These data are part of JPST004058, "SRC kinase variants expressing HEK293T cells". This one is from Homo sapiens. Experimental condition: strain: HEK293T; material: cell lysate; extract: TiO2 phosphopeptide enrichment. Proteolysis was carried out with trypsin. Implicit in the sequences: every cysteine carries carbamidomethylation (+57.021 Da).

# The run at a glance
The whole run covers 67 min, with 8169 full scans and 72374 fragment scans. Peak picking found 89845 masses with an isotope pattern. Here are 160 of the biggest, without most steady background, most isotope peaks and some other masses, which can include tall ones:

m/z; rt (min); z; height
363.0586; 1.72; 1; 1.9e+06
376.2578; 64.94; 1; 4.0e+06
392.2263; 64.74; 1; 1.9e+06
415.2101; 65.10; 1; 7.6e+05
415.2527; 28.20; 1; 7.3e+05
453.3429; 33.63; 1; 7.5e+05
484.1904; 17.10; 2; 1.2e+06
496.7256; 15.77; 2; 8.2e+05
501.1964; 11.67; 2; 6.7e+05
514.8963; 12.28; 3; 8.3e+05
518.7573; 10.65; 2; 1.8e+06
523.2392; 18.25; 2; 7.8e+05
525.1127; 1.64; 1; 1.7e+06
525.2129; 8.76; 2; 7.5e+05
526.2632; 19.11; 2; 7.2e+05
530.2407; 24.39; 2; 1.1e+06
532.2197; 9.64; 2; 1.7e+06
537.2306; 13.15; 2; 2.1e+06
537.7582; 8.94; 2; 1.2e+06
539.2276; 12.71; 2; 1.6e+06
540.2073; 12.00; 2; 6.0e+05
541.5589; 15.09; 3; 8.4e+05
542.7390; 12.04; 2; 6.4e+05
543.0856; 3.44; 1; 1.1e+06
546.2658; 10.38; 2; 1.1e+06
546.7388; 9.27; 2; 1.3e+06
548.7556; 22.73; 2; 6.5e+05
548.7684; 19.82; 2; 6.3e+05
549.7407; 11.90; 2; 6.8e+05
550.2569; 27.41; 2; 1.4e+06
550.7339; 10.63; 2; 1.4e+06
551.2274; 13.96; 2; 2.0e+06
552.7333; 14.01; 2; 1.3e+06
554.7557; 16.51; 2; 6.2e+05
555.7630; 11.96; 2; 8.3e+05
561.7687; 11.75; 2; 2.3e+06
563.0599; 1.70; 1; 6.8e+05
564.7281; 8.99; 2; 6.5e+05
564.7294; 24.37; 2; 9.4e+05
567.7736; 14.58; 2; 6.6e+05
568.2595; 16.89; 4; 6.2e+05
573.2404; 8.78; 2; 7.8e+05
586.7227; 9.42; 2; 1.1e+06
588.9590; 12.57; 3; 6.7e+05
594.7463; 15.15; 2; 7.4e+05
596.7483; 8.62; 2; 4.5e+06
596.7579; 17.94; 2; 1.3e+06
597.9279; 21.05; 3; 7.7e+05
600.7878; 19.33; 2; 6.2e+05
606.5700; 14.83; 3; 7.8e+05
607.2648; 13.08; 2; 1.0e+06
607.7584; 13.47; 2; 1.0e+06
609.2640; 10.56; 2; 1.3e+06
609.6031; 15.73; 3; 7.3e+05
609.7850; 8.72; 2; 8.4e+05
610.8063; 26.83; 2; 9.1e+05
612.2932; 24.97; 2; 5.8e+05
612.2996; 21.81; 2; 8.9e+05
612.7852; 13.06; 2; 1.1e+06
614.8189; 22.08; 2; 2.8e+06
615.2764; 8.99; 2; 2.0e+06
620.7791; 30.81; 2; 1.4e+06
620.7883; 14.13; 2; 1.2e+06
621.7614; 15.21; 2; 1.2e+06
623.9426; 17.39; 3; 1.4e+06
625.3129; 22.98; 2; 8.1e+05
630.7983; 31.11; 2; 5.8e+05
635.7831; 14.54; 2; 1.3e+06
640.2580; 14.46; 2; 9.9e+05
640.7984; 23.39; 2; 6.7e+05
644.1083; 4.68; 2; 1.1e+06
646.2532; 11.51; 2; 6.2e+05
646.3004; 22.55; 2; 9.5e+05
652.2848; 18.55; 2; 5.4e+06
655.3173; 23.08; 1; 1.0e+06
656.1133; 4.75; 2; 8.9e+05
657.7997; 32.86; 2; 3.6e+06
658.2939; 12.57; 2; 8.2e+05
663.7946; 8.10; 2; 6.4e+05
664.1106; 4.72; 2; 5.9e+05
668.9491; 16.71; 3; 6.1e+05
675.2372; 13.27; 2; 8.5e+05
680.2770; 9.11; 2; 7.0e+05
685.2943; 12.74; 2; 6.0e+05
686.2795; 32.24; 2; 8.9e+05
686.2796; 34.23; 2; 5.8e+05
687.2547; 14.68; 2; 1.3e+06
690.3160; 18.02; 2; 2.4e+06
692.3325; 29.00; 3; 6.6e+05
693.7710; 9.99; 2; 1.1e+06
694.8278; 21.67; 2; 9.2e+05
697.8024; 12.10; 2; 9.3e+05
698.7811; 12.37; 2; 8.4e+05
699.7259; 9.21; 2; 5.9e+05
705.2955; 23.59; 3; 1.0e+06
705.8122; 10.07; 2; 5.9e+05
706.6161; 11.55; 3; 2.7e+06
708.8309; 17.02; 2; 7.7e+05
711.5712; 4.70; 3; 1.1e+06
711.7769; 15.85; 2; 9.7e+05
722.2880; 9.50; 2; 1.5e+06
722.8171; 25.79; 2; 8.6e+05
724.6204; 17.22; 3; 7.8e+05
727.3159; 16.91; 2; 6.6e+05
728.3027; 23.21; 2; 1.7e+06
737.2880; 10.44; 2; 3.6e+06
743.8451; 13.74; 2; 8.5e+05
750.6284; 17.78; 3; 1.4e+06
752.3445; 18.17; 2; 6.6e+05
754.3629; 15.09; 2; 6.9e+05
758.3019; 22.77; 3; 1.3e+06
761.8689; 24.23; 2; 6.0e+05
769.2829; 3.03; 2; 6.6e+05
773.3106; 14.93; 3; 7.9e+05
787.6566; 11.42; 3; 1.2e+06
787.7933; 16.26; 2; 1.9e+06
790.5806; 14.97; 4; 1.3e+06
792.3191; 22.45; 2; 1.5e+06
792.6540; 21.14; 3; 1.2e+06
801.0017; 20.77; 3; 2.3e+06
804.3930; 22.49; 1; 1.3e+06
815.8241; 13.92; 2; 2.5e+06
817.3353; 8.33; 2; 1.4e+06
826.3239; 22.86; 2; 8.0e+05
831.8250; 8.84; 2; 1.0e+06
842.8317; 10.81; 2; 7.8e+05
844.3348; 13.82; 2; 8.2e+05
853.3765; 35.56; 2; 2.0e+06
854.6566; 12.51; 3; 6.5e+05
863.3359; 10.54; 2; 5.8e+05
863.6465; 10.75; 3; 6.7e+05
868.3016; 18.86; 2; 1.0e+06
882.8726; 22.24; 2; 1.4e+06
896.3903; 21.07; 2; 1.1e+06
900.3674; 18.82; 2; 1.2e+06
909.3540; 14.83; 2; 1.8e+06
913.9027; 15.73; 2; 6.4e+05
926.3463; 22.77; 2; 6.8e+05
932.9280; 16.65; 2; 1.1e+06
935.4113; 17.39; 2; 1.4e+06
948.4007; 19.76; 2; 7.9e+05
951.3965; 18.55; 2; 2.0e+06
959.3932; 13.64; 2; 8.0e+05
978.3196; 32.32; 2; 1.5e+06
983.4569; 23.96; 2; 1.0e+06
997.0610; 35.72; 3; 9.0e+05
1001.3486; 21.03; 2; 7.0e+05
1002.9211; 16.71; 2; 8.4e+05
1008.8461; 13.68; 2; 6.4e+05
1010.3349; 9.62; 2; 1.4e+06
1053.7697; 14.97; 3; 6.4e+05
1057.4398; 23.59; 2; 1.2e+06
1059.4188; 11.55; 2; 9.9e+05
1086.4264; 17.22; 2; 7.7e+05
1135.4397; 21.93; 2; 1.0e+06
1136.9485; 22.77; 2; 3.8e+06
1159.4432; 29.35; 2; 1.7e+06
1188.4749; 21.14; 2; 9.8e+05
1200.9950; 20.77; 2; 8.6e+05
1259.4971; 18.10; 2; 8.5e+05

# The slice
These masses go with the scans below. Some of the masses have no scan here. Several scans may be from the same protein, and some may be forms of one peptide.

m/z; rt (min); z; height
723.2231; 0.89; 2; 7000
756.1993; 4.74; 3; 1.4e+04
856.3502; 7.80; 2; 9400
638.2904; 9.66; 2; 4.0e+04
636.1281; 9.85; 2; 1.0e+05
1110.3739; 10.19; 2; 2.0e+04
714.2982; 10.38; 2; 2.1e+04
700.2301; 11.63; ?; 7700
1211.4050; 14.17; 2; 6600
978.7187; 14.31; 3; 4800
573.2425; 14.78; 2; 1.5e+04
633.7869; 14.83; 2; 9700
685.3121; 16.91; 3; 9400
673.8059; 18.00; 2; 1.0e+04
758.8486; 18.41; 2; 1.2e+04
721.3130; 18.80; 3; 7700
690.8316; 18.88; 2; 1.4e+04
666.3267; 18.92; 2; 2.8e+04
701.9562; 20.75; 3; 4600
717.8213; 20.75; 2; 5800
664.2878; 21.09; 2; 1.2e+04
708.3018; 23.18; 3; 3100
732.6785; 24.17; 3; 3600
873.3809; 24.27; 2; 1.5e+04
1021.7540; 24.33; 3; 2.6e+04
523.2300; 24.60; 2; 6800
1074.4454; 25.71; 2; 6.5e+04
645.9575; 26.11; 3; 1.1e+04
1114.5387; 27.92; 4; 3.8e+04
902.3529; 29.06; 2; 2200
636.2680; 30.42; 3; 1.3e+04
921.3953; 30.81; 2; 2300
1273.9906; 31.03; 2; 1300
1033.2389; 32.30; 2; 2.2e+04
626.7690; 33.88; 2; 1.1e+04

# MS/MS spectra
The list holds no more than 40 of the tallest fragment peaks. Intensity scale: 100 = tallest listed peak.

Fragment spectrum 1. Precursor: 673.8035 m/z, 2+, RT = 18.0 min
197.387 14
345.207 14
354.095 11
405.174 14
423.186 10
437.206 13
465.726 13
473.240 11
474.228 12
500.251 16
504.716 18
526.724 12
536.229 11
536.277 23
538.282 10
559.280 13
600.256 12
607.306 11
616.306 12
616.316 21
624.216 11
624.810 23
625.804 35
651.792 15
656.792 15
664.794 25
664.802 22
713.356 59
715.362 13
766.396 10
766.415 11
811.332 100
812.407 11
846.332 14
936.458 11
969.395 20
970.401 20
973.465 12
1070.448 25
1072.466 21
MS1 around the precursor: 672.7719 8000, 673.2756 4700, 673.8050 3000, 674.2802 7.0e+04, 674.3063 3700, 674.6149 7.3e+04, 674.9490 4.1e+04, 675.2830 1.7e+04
What each peak is:
811.332	y7
969.395	y9
1070.448	y10
536.277	b5
616.306	y6-H3PO4
713.356	y7-H3PO4
526.724	y10-H2O 2+
624.810	parent-H3PO4 2+
664.794	parent-H2O 2+
423.186	internal YTSA
970.401	y9 M+1
Putative peptide: LYTSAPNTS[Phospho]QGK (confidence 0.65); or LYTSAPNT[Phospho]SQGK (confidence 0.25)
Source protein: Deoxynucleotidyltransferase terminal-interacting protein 2 (DNTTIP2, Q5QJE6)

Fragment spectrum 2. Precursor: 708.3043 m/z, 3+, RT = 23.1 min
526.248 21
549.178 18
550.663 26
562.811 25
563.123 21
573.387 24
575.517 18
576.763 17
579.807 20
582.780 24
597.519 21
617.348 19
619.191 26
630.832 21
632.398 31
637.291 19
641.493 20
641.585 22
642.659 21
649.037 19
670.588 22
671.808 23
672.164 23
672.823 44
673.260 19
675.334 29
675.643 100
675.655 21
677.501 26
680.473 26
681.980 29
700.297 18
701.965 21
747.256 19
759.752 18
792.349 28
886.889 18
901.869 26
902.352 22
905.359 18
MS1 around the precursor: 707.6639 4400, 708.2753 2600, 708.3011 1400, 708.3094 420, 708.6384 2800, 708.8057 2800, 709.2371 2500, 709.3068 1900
What each peak is:
792.349	y6
700.297	y10 2+
582.780	b9 2+
675.643	parent-H3PO4 3+
Putative peptide: RPPEEDFRHS[Phospho]PEEDFR (confidence 0.60)
Source protein: RNA-binding protein 12B (RBM12B, Q8IXT5), if the peptide is right

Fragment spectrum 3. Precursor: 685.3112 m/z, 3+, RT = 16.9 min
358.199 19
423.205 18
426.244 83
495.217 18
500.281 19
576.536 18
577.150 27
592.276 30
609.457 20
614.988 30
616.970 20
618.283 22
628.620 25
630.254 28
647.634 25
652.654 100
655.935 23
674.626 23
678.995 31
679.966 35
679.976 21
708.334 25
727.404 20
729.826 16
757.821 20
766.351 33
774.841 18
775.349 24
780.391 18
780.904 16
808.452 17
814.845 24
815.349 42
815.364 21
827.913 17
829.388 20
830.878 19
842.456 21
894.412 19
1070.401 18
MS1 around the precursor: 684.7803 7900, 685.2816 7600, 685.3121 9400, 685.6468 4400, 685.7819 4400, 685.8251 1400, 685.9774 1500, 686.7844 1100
What each peak is:
426.244	y4
729.826	y13 2+
829.388	y15 2+
814.845	b16 2+
780.391	y15-H3PO4 2+
708.334	b15-H3PO4 2+
652.654	parent-H3PO4 3+
815.349	b16 2+ M+1
Putative peptide: GGGPQAQS[Phospho]HGEARLSDPPGR (confidence 0.35); or GGGPQAQSHGEARLS[Phospho]DPPGR (confidence 0.20)
Source protein: 7SK snRNA methylphosphate capping enzyme (MEPCE, Q7L2J0), if the peptide is right

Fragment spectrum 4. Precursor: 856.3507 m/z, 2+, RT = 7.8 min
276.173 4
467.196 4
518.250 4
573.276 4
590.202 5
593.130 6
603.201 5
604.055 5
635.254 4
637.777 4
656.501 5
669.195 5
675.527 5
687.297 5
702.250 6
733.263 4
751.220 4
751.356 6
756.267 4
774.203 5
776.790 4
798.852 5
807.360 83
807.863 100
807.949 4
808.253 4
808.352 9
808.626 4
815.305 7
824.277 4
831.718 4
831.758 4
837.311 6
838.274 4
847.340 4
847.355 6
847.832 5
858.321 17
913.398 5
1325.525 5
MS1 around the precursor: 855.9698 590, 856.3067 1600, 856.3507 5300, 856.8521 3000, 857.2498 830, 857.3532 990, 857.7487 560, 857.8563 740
What each peak is:
518.250	y4
798.852	y14 2+
687.297	b6
913.398	b8
807.360	parent-H3PO4 2+
847.340	parent-H2O 2+
847.832	parent-NH3 2+
807.863	parent-H3PO4 2+ M+1
Putative peptide: DTQRGEPEGGS[Phospho]QDQK (confidence 0.90)
Source protein: Mediator of DNA damage checkpoint protein 1 (MDC1, Q14676)

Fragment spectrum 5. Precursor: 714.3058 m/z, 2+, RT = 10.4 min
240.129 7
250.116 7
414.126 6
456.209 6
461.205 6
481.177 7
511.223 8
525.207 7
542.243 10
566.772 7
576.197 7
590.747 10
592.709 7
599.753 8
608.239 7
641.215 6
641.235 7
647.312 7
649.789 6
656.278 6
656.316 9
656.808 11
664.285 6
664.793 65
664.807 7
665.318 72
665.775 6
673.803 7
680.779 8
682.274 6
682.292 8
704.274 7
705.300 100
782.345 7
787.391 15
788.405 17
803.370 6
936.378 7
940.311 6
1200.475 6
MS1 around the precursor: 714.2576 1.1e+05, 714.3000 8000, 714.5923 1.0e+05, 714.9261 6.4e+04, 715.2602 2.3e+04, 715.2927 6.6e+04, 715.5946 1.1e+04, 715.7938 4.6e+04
What each peak is:
787.391	y7
649.789	y11 2+
641.215	b5
936.378	y8-H2O
590.747	y10-NH3 2+
456.209	b4-H2O
665.318	parent-H3PO4 2+
705.300	parent-H2O 2+
Putative peptide: ETDKS[Phospho]PTSTEPR (confidence 0.60)
Source protein: Centriole, cilia and spindle-associated protein (CCSAP, Q6IQ19), if the peptide is right

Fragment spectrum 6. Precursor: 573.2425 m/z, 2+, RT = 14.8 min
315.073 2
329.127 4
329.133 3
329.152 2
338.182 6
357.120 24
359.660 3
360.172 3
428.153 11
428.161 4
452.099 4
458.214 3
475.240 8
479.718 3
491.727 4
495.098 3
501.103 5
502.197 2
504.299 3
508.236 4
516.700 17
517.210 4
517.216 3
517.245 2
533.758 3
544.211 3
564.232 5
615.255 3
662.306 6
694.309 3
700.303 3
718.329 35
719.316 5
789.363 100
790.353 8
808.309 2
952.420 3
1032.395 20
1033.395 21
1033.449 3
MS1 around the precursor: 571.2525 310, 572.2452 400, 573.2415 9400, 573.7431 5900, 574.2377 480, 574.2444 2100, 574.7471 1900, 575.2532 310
What each peak is:
338.182	y2
475.240	y3
718.329	y6
359.660	y6 2+
789.363	y7
1032.395	y8
516.700	y8 2+
357.120	b2
428.161	b3
808.309	b7
458.214	y3-NH3
329.127	a2
564.232	parent-H2O 2+
315.073	internal Y[Phospho]A
1033.395	y8 M+1
Putative peptide: IY[Phospho]AGGEHYR (confidence 0.99)
Source protein: Zinc finger protein 195 (ZNF195, O14628)

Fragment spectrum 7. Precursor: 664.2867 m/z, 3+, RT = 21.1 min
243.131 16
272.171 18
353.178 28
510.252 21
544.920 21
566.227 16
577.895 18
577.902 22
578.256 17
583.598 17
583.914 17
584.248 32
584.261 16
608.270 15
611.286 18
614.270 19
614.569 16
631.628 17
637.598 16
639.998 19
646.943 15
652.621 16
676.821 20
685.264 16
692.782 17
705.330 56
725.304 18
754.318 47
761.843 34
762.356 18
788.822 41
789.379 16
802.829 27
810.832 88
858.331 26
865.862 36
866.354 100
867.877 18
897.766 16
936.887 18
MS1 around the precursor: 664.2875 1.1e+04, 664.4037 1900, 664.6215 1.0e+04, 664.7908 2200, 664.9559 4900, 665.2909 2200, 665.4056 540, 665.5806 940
What each peak is:
272.171	y2
754.318	y6
725.304	y12 2+
810.832	y14 2+
243.131	b2
761.843	y14-H3PO4 2+
865.862	y15-H2O 2+
866.354	y15-NH3 2+
353.178	b3-H2O
631.628	parent-H3PO4 3+
Putative peptide: EIQNGNLHESDSES[Phospho]VPR (confidence 0.40); or EIQNGNLHESDS[Phospho]ESVPR (confidence 0.30); or EIQNGNLHES[Phospho]DSESVPR (confidence 0.20)
Source protein: Kinectin (KTN1, Q86UP2)

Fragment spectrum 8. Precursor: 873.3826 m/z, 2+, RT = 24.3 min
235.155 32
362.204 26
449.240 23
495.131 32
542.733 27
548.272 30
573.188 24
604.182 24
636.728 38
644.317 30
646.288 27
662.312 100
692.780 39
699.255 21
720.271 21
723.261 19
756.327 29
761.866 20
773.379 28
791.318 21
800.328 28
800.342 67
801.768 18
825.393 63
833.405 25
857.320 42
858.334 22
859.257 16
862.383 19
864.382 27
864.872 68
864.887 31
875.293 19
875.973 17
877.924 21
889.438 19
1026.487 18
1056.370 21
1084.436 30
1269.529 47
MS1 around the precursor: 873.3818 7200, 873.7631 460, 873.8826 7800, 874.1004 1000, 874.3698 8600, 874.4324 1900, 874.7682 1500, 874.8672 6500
What each peak is:
362.204	y3
548.272	y5
662.312	y6
889.438	y8
1026.487	y9
756.327	y12 2+
720.271	b5
857.320	b6
1084.436	b8
542.733	b8 2+
1269.529	b10
692.780	b11 2+
800.328	b13 2+
791.318	b13-H2O 2+
864.382	parent-H2O 2+
864.872	parent-NH3 2+
864.887	parent-H2O 2+ M+1
Putative peptide: FSEIY[Phospho]HNINADQSK (confidence 0.99)
Source protein: Aryl hydrocarbon receptor nuclear translocator (ARNT, P27540)

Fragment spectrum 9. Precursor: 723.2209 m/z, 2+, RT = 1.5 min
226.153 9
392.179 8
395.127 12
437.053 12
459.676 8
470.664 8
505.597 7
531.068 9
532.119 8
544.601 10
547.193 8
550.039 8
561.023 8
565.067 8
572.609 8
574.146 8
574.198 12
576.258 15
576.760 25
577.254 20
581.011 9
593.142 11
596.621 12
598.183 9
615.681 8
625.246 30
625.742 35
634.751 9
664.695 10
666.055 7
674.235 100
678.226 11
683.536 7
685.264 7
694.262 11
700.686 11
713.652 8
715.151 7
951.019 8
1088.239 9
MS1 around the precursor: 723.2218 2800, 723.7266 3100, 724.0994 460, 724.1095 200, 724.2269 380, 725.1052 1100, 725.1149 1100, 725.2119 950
What each peak is: none
Putative peptide: not identified

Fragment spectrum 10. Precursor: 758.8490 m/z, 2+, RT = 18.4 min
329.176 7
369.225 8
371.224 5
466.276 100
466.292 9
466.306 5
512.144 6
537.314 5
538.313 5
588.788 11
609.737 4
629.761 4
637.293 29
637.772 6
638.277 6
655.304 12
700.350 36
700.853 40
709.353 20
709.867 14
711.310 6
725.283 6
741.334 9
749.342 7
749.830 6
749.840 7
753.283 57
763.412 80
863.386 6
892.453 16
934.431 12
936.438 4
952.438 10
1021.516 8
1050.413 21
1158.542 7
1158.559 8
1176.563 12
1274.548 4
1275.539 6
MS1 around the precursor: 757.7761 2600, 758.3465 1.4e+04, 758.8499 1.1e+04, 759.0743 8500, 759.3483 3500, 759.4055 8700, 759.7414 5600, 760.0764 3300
What each peak is:
369.225	y3
466.276	y4
537.314	y5
763.412	y7
892.453	y8
1274.548	y11
637.772	y11 2+
753.283	b6
1050.413	b9
1176.563	y11-H3PO4
588.788	y11-H3PO4 2+
655.304	b6-H3PO4
952.438	b9-H3PO4
725.283	a6
709.353	parent-H3PO4 2+
749.342	parent-H2O 2+
749.830	parent-NH3 2+
538.313	y5 M+1
638.277	y11 2+ M+1
749.840	parent-H2O 2+ M+1
Putative peptide: LQSS[Phospho]QEPEAPPPR at M+1 (confidence 0.90)
Source protein: Melanoma-associated antigen D2 (MAGED2, Q9UNF1)

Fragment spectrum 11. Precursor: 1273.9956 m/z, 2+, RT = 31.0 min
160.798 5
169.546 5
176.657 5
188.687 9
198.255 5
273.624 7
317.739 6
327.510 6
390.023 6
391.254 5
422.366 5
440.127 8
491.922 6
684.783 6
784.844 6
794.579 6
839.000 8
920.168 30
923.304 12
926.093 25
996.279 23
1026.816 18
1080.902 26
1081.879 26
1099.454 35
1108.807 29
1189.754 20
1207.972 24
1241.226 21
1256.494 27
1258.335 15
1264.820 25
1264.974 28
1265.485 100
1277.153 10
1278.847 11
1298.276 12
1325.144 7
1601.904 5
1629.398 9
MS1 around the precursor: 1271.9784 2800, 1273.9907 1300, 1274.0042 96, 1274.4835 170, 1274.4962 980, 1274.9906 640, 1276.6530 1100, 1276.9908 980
What each peak is: none
Putative peptide: no reliable match

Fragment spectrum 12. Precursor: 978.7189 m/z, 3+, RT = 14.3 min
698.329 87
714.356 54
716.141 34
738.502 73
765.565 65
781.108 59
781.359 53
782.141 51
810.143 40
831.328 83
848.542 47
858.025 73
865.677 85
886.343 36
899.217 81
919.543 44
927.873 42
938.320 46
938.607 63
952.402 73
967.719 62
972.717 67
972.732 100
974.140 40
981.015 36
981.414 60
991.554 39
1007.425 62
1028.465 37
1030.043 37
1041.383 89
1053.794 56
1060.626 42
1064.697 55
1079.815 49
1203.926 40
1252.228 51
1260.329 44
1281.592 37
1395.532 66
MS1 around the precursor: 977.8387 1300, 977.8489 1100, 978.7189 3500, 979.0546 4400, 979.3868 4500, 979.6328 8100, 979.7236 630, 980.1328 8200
What each peak is: none
Putative peptide: no peptide assigned

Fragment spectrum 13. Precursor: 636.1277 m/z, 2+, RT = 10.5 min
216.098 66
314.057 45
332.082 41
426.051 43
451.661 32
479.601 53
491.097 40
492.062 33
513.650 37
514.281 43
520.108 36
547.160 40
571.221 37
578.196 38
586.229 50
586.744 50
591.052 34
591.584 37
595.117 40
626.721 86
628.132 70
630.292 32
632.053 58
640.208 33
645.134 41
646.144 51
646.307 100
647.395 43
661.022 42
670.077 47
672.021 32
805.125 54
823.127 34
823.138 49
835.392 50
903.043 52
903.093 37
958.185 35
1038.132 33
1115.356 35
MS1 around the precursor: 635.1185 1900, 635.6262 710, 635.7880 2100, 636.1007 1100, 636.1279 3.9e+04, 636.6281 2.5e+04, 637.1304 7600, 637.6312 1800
What each peak is: none
Putative peptide: not identified

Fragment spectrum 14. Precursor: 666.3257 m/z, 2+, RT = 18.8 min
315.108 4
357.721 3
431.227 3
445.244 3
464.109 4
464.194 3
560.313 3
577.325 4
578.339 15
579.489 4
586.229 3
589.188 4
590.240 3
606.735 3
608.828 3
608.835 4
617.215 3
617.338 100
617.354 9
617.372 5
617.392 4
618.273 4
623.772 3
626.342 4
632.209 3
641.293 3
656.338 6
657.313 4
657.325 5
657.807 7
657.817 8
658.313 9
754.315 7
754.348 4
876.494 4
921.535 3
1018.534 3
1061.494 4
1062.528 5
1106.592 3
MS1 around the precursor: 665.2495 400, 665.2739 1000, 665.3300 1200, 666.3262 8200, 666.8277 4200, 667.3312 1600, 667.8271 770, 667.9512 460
What each peak is:
586.229	y5
754.315	y7
1061.494	y10
578.339	b5
1018.534	b10
431.227	y4-H3PO4
656.338	y7-H3PO4
560.313	y11-H3PO4 2+
617.338	parent-H3PO4 2+
657.325	parent-H2O 2+
657.817	parent-NH3 2+
658.313	parent-NH3 2+ M+1
Putative peptide: NRPPLPAGTNS[Phospho]K (confidence 0.95)
Source protein: Lamina-associated polypeptide 2, isoforms beta/gamma (TMPO, P42167)

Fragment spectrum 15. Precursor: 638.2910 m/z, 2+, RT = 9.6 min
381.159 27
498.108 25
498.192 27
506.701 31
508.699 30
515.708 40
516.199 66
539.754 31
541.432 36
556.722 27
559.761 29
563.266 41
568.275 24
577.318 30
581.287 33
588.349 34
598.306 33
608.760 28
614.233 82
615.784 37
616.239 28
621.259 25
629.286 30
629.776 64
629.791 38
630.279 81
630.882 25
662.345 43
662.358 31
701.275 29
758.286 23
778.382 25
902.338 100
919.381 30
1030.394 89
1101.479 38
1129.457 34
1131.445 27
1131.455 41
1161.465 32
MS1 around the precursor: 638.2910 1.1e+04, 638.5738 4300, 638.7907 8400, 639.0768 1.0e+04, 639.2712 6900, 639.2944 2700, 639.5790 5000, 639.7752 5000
What each peak is:
662.345	y6
614.233	b4
701.275	b5
902.338	b7
1030.394	b8
515.708	b8 2+
1129.457	b9
506.701	b8-H2O 2+
556.722	b9-NH3 2+
629.286	parent-H2O 2+
629.776	parent-NH3 2+
629.791	parent-H2O 2+ M+1
630.279	parent-NH3 2+ M+1
Putative peptide: VRY[Phospho]DSSNQVK (confidence 0.99)
Source protein: Methyl-CpG-binding domain protein 3 (MBD3, O95983)

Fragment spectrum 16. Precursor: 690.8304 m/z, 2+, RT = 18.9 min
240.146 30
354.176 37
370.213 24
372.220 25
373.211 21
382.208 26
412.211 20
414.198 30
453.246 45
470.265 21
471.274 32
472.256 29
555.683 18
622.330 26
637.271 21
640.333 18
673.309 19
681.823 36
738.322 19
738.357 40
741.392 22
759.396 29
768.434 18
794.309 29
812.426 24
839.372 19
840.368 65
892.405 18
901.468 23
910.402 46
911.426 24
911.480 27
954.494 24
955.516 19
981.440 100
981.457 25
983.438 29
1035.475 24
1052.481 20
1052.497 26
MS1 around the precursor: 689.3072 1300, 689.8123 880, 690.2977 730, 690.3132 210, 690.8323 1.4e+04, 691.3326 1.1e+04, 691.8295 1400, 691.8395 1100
What each peak is:
470.265	y4
637.271	y5
738.322	y6
839.372	y7
910.402	y8
981.440	y9
1052.481	y10
640.333	y6-H3PO4
741.392	y7-H3PO4
812.426	y8-H3PO4
892.405	y8-H2O
954.494	y10-H3PO4
382.208	b5-H2O
453.246	b6-H2O
681.823	parent-H2O 2+
Putative peptide: AASVAAATTS[Phospho]PTPR (confidence 0.85); or AASVAAATTSPT[Phospho]PR (confidence 0.15)
Source protein: Zinc finger protein 652 (ZNF652, Q9Y2D9)

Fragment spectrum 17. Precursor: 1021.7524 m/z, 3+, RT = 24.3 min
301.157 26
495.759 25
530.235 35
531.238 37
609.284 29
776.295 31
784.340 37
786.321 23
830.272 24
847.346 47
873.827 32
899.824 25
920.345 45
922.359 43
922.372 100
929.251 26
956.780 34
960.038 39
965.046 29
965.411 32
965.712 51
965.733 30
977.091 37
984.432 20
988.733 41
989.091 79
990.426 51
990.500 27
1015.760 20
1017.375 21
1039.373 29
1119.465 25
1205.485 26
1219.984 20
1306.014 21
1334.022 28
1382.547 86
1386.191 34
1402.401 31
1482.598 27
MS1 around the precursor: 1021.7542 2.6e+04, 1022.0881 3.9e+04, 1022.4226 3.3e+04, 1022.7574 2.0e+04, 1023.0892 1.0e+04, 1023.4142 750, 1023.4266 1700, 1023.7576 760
What each peak is:
990.500	y9
495.759	y9 2+
784.340	y14 2+
1205.485	y22 2+
1334.022	y25 2+
1382.547	y26 2+
965.046	y27 3+
1482.598	y28 2+
988.733	y28 3+
609.284	y5-NH3
989.091	parent-H3PO4 3+
1015.760	parent-H2O 3+
Putative peptide: VAEPGAEATSS[Phospho]TGEESGS[Phospho]EHPPAVPMHNK (confidence 0.10); or VAEPGAEATS[Phospho]STGEESGS[Phospho]EHPPAVPMHNK (confidence 0.10); or VAEPGAEATSS[Phospho]TGEES[Phospho]GSEHPPAVPMHNK (confidence 0.05); or VAEPGAEAT[Phospho]SSTGEESGS[Phospho]EHPPAVPMHNK (confidence 0.05)
Source protein: Ribosomal RNA processing protein 1 homolog B (RRP1B, Q14684), if the peptide is right

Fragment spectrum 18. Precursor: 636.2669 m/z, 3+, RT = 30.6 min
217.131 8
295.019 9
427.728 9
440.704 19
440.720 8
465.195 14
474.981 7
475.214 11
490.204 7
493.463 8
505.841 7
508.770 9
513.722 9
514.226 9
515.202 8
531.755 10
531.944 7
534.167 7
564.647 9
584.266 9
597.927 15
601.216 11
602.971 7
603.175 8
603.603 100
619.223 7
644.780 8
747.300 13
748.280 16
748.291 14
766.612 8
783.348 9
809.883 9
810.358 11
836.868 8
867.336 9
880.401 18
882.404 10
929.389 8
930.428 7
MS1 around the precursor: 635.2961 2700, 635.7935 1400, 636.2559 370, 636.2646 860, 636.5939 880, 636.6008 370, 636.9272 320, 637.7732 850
What each peak is:
783.348	y7
880.401	y8
440.704	y8 2+
644.780	y11 2+
619.223	b5
475.214	y9-H3PO4 2+
515.202	y9-H2O 2+
531.755	y10-H3PO4 2+
601.216	b5-H2O
929.389	b8-H3PO4
465.195	b8-H3PO4 2+
513.722	b9-H3PO4 2+
603.603	parent-H3PO4 3+
514.226	b9-H3PO4 2+ M+1
Putative peptide: HCGYTQLS[Phospho]PFSEDSAK (confidence 0.90)
Source protein: Ubiquitin carboxyl-terminal hydrolase 54 (USP54, Q70EL1)

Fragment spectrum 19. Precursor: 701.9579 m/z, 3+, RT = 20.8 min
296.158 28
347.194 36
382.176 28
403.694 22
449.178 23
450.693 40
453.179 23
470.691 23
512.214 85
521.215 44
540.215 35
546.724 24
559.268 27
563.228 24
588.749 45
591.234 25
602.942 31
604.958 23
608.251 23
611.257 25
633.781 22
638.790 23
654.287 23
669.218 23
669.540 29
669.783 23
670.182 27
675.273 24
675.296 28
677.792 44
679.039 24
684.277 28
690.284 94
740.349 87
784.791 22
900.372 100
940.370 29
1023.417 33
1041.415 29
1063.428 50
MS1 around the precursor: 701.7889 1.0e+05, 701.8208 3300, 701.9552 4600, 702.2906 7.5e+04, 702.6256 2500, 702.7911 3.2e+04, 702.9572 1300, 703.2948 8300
What each peak is:
347.194	y3
740.349	y6
900.372	y7
450.693	y7 2+
1063.428	y8
540.215	b4
940.370	b8
470.691	b8 2+
1041.415	b9
521.215	b9 2+
559.268	y5-H2O
1023.417	b9-H2O
512.214	b9-H2O 2+
633.781	b11-H3PO4 2+
Putative peptide: TTRT[Phospho]PDTSTYCYETAEK (confidence 0.45); or TT[Phospho]RTPDTSTYCYETAEK (confidence 0.25); or T[Phospho]TRTPDTSTYCYETAEK (confidence 0.15)
Source protein: Microtubule-associated protein 1B (MAP1B, P46821)

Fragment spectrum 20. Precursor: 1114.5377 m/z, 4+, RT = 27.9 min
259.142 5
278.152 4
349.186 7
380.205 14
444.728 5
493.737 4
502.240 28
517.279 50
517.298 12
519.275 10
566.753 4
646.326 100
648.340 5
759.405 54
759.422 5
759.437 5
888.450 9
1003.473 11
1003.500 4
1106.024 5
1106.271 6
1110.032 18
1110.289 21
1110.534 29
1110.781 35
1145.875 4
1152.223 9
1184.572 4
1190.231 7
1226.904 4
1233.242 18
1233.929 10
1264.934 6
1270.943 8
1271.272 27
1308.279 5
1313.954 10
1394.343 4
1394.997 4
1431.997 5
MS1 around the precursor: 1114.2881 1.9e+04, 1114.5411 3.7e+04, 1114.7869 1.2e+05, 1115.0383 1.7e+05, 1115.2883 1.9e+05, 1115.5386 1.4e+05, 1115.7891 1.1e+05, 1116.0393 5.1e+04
What each peak is: none
Putative peptide: unassigned

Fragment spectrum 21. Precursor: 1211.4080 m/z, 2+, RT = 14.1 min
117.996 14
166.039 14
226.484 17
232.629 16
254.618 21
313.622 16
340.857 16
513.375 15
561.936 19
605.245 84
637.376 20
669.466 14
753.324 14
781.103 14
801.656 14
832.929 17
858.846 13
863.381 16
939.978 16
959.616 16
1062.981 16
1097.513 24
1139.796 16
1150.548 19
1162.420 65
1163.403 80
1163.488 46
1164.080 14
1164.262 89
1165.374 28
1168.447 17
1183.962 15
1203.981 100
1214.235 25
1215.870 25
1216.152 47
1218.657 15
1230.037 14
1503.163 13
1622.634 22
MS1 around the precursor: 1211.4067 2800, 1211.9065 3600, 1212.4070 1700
What each peak is: none
Putative peptide: none found

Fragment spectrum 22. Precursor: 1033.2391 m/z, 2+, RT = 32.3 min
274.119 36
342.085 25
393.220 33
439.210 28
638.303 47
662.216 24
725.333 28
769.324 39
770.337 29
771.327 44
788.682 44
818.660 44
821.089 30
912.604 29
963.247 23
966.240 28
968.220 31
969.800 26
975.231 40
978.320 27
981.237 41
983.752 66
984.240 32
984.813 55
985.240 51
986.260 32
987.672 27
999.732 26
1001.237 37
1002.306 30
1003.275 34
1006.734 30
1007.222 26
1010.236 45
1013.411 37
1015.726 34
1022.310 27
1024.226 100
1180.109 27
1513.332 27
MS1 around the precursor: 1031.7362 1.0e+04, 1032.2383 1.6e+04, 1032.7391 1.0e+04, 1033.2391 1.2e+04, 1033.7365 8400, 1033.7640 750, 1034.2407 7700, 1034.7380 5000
What each peak is: none
Putative peptide: none found

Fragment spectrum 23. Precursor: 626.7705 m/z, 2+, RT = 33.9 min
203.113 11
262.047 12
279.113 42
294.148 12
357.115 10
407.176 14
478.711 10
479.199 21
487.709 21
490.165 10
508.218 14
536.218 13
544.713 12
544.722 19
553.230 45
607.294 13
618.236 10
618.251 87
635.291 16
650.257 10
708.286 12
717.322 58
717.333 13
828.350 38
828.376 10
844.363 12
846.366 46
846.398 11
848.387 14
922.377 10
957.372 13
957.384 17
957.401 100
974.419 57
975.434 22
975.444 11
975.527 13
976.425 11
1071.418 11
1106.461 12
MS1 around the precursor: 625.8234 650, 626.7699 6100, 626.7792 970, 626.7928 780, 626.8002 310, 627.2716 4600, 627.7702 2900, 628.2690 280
What each peak is:
618.251	y4
717.322	y5
846.366	y6
974.419	y7
487.709	y7 2+
553.230	y8 2+
279.113	b2
407.176	b3
536.218	b4
635.291	b5
828.350	y6-H2O
957.401	y7-NH3
478.711	y7-H2O 2+
479.199	y7-NH3 2+
544.722	y8-NH3 2+
508.218	a4
607.294	a5
Putative peptide: FMQEVY[Phospho]LDK (confidence 0.99)
Source protein: Guanine nucleotide-binding protein-like 3-like protein (GNL3L, Q9NVN8)

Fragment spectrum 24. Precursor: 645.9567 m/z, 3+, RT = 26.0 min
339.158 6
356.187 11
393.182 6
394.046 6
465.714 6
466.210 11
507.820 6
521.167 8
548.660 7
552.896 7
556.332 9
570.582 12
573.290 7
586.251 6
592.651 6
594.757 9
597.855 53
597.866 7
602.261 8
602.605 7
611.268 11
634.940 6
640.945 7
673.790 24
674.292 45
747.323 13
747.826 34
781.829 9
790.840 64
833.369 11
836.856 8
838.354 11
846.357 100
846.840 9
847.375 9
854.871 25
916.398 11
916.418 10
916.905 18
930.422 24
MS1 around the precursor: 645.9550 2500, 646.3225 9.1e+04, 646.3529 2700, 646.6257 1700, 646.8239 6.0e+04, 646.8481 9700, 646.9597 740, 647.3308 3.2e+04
What each peak is:
833.369	y6
930.422	y7
465.714	y7 2+
594.757	y9 2+
673.790	y11 2+
747.323	y12 2+
790.840	y13 2+
854.871	y14 2+
781.829	y13-H2O 2+
846.357	y14-NH3 2+
Putative peptide: NLQSFGTEEPAY[Phospho]STRR (confidence 0.90)
Source protein: Histone acetyltransferase KAT7 (KAT7, O95251)

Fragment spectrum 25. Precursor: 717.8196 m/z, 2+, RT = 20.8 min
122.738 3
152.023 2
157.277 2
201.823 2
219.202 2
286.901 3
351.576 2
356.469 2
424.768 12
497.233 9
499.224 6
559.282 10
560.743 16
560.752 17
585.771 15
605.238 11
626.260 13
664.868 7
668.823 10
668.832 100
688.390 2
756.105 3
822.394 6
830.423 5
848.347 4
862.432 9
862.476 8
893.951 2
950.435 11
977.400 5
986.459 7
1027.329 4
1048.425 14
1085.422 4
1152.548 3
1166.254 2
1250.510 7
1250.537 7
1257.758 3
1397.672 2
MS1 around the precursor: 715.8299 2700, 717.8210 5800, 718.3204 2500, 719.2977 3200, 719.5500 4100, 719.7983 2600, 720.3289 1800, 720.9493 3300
What each peak is:
605.238	y4
848.347	y6
977.400	y7
1048.425	y8
1250.510	y10
830.423	b8
668.832	parent-H3PO4 2+
Putative peptide: ALMAAEDKY[Phospho]SQK (confidence 0.85); or ALMAAEDKYS[Phospho]QK (confidence 0.05)
Source protein: Isoform 3 of Tropomyosin alpha-1 chain (TPM1, P09493-3) (or a close relative)

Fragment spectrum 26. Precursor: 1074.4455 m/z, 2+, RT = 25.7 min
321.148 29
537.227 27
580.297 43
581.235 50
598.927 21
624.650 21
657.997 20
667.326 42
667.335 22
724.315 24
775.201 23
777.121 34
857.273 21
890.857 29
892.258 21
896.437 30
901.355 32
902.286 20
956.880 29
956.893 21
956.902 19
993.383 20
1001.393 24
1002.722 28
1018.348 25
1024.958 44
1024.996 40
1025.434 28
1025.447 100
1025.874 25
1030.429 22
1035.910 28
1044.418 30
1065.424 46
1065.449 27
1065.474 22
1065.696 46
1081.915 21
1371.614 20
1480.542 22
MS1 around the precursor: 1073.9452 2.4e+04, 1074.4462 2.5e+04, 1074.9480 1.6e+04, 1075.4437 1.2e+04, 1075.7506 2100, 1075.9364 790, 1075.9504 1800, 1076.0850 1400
What each peak is: none
Putative peptide: no confident match

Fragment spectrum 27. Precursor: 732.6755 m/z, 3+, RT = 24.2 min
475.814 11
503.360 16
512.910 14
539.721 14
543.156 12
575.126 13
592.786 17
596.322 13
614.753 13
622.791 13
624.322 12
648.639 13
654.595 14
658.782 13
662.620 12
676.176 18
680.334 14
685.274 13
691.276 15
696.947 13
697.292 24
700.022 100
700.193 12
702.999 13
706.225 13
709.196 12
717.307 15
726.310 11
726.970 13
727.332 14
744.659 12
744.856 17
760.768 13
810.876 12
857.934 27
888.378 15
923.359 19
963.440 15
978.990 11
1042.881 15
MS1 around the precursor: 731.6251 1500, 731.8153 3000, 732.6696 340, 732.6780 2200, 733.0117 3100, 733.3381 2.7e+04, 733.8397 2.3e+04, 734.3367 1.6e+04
What each peak is:
680.334	y12-H3PO4 2+
744.856	y13-H3PO4 2+
700.022	parent-H3PO4 3+
Putative peptide: AALEPKESRS[Phospho]PQQS[Phospho]AALPR (confidence 0.35); or AALEPKES[Phospho]RSPQQS[Phospho]AALPR (confidence 0.10); or AALEPKES[Phospho]RS[Phospho]PQQSAALPR (confidence 0.10)
Source protein: Condensin-2 complex subunit H2 (NCAPH2, Q6IBW4), if the peptide is right

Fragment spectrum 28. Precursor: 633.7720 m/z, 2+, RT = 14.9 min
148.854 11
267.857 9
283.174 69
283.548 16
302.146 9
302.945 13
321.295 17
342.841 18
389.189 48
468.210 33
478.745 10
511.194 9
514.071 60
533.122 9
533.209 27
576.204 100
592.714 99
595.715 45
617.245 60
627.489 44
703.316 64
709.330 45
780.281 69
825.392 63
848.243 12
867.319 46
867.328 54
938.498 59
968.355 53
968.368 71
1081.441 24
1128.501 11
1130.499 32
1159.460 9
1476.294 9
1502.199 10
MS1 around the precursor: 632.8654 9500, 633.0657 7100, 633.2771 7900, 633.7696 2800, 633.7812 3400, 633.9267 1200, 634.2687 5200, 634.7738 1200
What each peak is:
780.281	y6
867.328	y7
968.368	y8
1081.441	y9
Putative peptide: NAITSSY[Phospho]SSTR (confidence 0.70)
Source protein: Nuclear envelope pore membrane protein POM 121 (POM121, Q96HA1) (or a close relative), if the peptide is right

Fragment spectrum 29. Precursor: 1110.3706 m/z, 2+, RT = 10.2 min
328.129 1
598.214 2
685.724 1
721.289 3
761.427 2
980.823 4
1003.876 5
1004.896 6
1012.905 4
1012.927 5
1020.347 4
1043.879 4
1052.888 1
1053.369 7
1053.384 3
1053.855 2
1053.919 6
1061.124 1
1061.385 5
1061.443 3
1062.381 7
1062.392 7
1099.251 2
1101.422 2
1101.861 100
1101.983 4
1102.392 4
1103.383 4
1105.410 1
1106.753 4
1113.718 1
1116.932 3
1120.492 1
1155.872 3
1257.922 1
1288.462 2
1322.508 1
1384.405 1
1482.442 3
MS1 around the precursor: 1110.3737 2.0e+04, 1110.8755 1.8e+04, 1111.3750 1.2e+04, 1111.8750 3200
What each peak is:
721.289	y6
1322.508	y10
1384.405	b11
980.823	y16-NH3 2+
598.214	b6-H3PO4
1482.442	b12-NH3
1061.385	parent-H3PO4 2+
1101.861	parent-NH3 2+
Putative peptide: QNGS[Phospho]NDSDRY[Phospho]SDNEEDSK (confidence 0.15); or QNGS[Phospho]NDSDRYS[Phospho]DNEEDSK (confidence 0.10); or QNGSNDS[Phospho]DRY[Phospho]SDNEEDSK (confidence 0.10); or QNGSNDSDRY[Phospho]S[Phospho]DNEEDSK (confidence 0.05)
Source protein: Lamina-associated polypeptide 2, isoforms beta/gamma (TMPO, P42167), if the peptide is right

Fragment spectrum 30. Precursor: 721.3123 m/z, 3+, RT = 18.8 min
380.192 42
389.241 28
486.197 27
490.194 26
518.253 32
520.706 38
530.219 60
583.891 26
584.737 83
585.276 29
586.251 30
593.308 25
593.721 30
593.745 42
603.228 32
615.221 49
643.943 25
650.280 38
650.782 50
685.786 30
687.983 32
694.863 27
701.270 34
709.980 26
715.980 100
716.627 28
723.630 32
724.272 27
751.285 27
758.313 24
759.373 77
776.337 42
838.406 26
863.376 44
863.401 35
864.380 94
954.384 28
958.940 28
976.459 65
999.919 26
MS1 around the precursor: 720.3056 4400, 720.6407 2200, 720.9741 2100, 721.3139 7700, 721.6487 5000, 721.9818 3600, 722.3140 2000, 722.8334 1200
What each peak is:
518.253	y4
776.337	y6
863.376	y7
976.459	y8
486.197	b8 2+
593.745	b10 2+
650.280	b11 2+
758.313	b13 2+
520.706	b9-H2O 2+
584.737	b10-H2O 2+
999.919	b17-NH3 2+
650.782	b11 2+ M+1
Putative peptide: ETQTHENMSQLSEEEQNK (confidence 0.90)
Source protein: Kanadaptin (SLC4A1AP, Q9BWU0)

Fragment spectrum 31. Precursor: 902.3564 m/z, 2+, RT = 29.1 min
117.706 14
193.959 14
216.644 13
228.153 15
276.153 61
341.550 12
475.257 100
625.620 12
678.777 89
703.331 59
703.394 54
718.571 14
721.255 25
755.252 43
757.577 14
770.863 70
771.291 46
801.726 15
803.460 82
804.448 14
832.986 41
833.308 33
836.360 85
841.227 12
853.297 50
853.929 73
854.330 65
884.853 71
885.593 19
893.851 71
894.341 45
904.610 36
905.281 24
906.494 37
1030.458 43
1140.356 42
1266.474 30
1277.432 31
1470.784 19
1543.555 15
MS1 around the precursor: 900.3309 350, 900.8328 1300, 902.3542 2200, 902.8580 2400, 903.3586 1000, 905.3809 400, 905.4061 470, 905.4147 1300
What each peak is:
276.153	y2
475.257	y4
833.308	y6
771.291	b5
893.851	parent-NH3 2+
Putative peptide: NYLHY[Phospho]SLY[Phospho]DQAEK (confidence 0.70); or NY[Phospho]LHYSLY[Phospho]DQAEK (confidence 0.20)
Source protein: 26S proteasome non-ATPase regulatory subunit 3 (PSMD3, O43242)

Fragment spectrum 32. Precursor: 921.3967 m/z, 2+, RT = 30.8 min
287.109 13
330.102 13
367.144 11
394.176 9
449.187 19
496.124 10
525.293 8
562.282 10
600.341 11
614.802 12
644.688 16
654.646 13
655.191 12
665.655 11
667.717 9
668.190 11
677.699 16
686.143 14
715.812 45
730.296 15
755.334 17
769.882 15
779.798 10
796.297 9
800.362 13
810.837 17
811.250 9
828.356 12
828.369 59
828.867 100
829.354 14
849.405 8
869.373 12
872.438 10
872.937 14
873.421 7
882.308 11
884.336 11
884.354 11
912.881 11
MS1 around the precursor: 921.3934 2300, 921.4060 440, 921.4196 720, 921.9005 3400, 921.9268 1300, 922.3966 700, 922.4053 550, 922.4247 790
What each peak is:
449.187	y3
562.282	y4
715.812	y11 2+
828.369	y13 2+
394.176	b4-H2O
912.881	parent-NH3 2+
828.867	y13 2+ M+1
Putative peptide: DAPQPY[Phospho]ELNTAINCR (confidence 0.70); or DAPQPYELNT[Phospho]AINCR (confidence 0.20)
Source protein: 7SK snRNA methylphosphate capping enzyme (MEPCE, Q7L2J0)

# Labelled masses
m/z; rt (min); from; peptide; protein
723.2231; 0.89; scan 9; not assigned; -
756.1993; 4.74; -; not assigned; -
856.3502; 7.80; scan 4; DTQRGEPEGGS[Phospho]QDQK; MDC1
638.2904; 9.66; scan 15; VRY[Phospho]DSSNQVK; MBD3
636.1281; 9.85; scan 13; not assigned; -
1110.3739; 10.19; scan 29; QNGS[Phospho]NDSDRY[Phospho]SDNEEDSK (only a guess); TMPO, if the peptide is right
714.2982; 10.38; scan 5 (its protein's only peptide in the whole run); ETDKS[Phospho]PTSTEPR (uncertain); CCSAP, if the peptide is right (rests on one peptide)
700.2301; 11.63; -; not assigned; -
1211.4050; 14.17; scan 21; not assigned; -
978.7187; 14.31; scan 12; not assigned; -
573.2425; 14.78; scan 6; IY[Phospho]AGGEHYR; ZNF195
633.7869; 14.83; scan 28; NAITSSY[Phospho]SSTR (uncertain); POM121 (or a close relative), if the peptide is right
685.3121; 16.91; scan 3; GGGPQAQS[Phospho]HGEARLSDPPGR (only a guess); MEPCE, if the peptide is right
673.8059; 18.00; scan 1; LYTSAPNTS[Phospho]QGK (site uncertain); DNTTIP2
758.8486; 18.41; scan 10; LQSS[Phospho]QEPEAPPPR at M+1; MAGED2
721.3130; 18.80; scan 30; ETQTHENMSQLSEEEQNK; SLC4A1AP
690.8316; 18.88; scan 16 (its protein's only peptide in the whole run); AASVAAATTS[Phospho]PTPR (site uncertain); ZNF652 (rests on one peptide)
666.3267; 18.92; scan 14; NRPPLPAGTNS[Phospho]K; TMPO
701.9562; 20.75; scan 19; TTRT[Phospho]PDTSTYCYETAEK (site uncertain); MAP1B
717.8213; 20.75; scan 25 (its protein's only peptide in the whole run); ALMAAEDKY[Phospho]SQK (site uncertain); TPM1 (or a close relative) (rests on one peptide)
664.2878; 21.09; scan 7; EIQNGNLHESDSES[Phospho]VPR (site uncertain); KTN1
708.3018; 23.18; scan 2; RPPEEDFRHS[Phospho]PEEDFR (uncertain); RBM12B, if the peptide is right
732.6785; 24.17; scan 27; AALEPKESRS[Phospho]PQQS[Phospho]AALPR (only a guess); NCAPH2, if the peptide is right
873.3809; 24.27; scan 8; FSEIY[Phospho]HNINADQSK; ARNT
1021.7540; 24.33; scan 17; VAEPGAEATSS[Phospho]TGEESGS[Phospho]EHPPAVPMHNK (only a guess); RRP1B, if the peptide is right
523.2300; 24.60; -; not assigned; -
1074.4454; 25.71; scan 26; not assigned; -
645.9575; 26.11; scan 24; NLQSFGTEEPAY[Phospho]STRR; KAT7
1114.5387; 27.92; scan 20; not assigned; -
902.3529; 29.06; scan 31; NYLHY[Phospho]SLY[Phospho]DQAEK (site uncertain); PSMD3
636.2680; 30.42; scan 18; HCGYTQLS[Phospho]PFSEDSAK; USP54
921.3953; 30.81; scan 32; DAPQPY[Phospho]ELNTAINCR (site uncertain); MEPCE
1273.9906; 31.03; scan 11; not assigned; -
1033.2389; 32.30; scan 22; not assigned; -
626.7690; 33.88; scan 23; FMQEVY[Phospho]LDK; GNL3L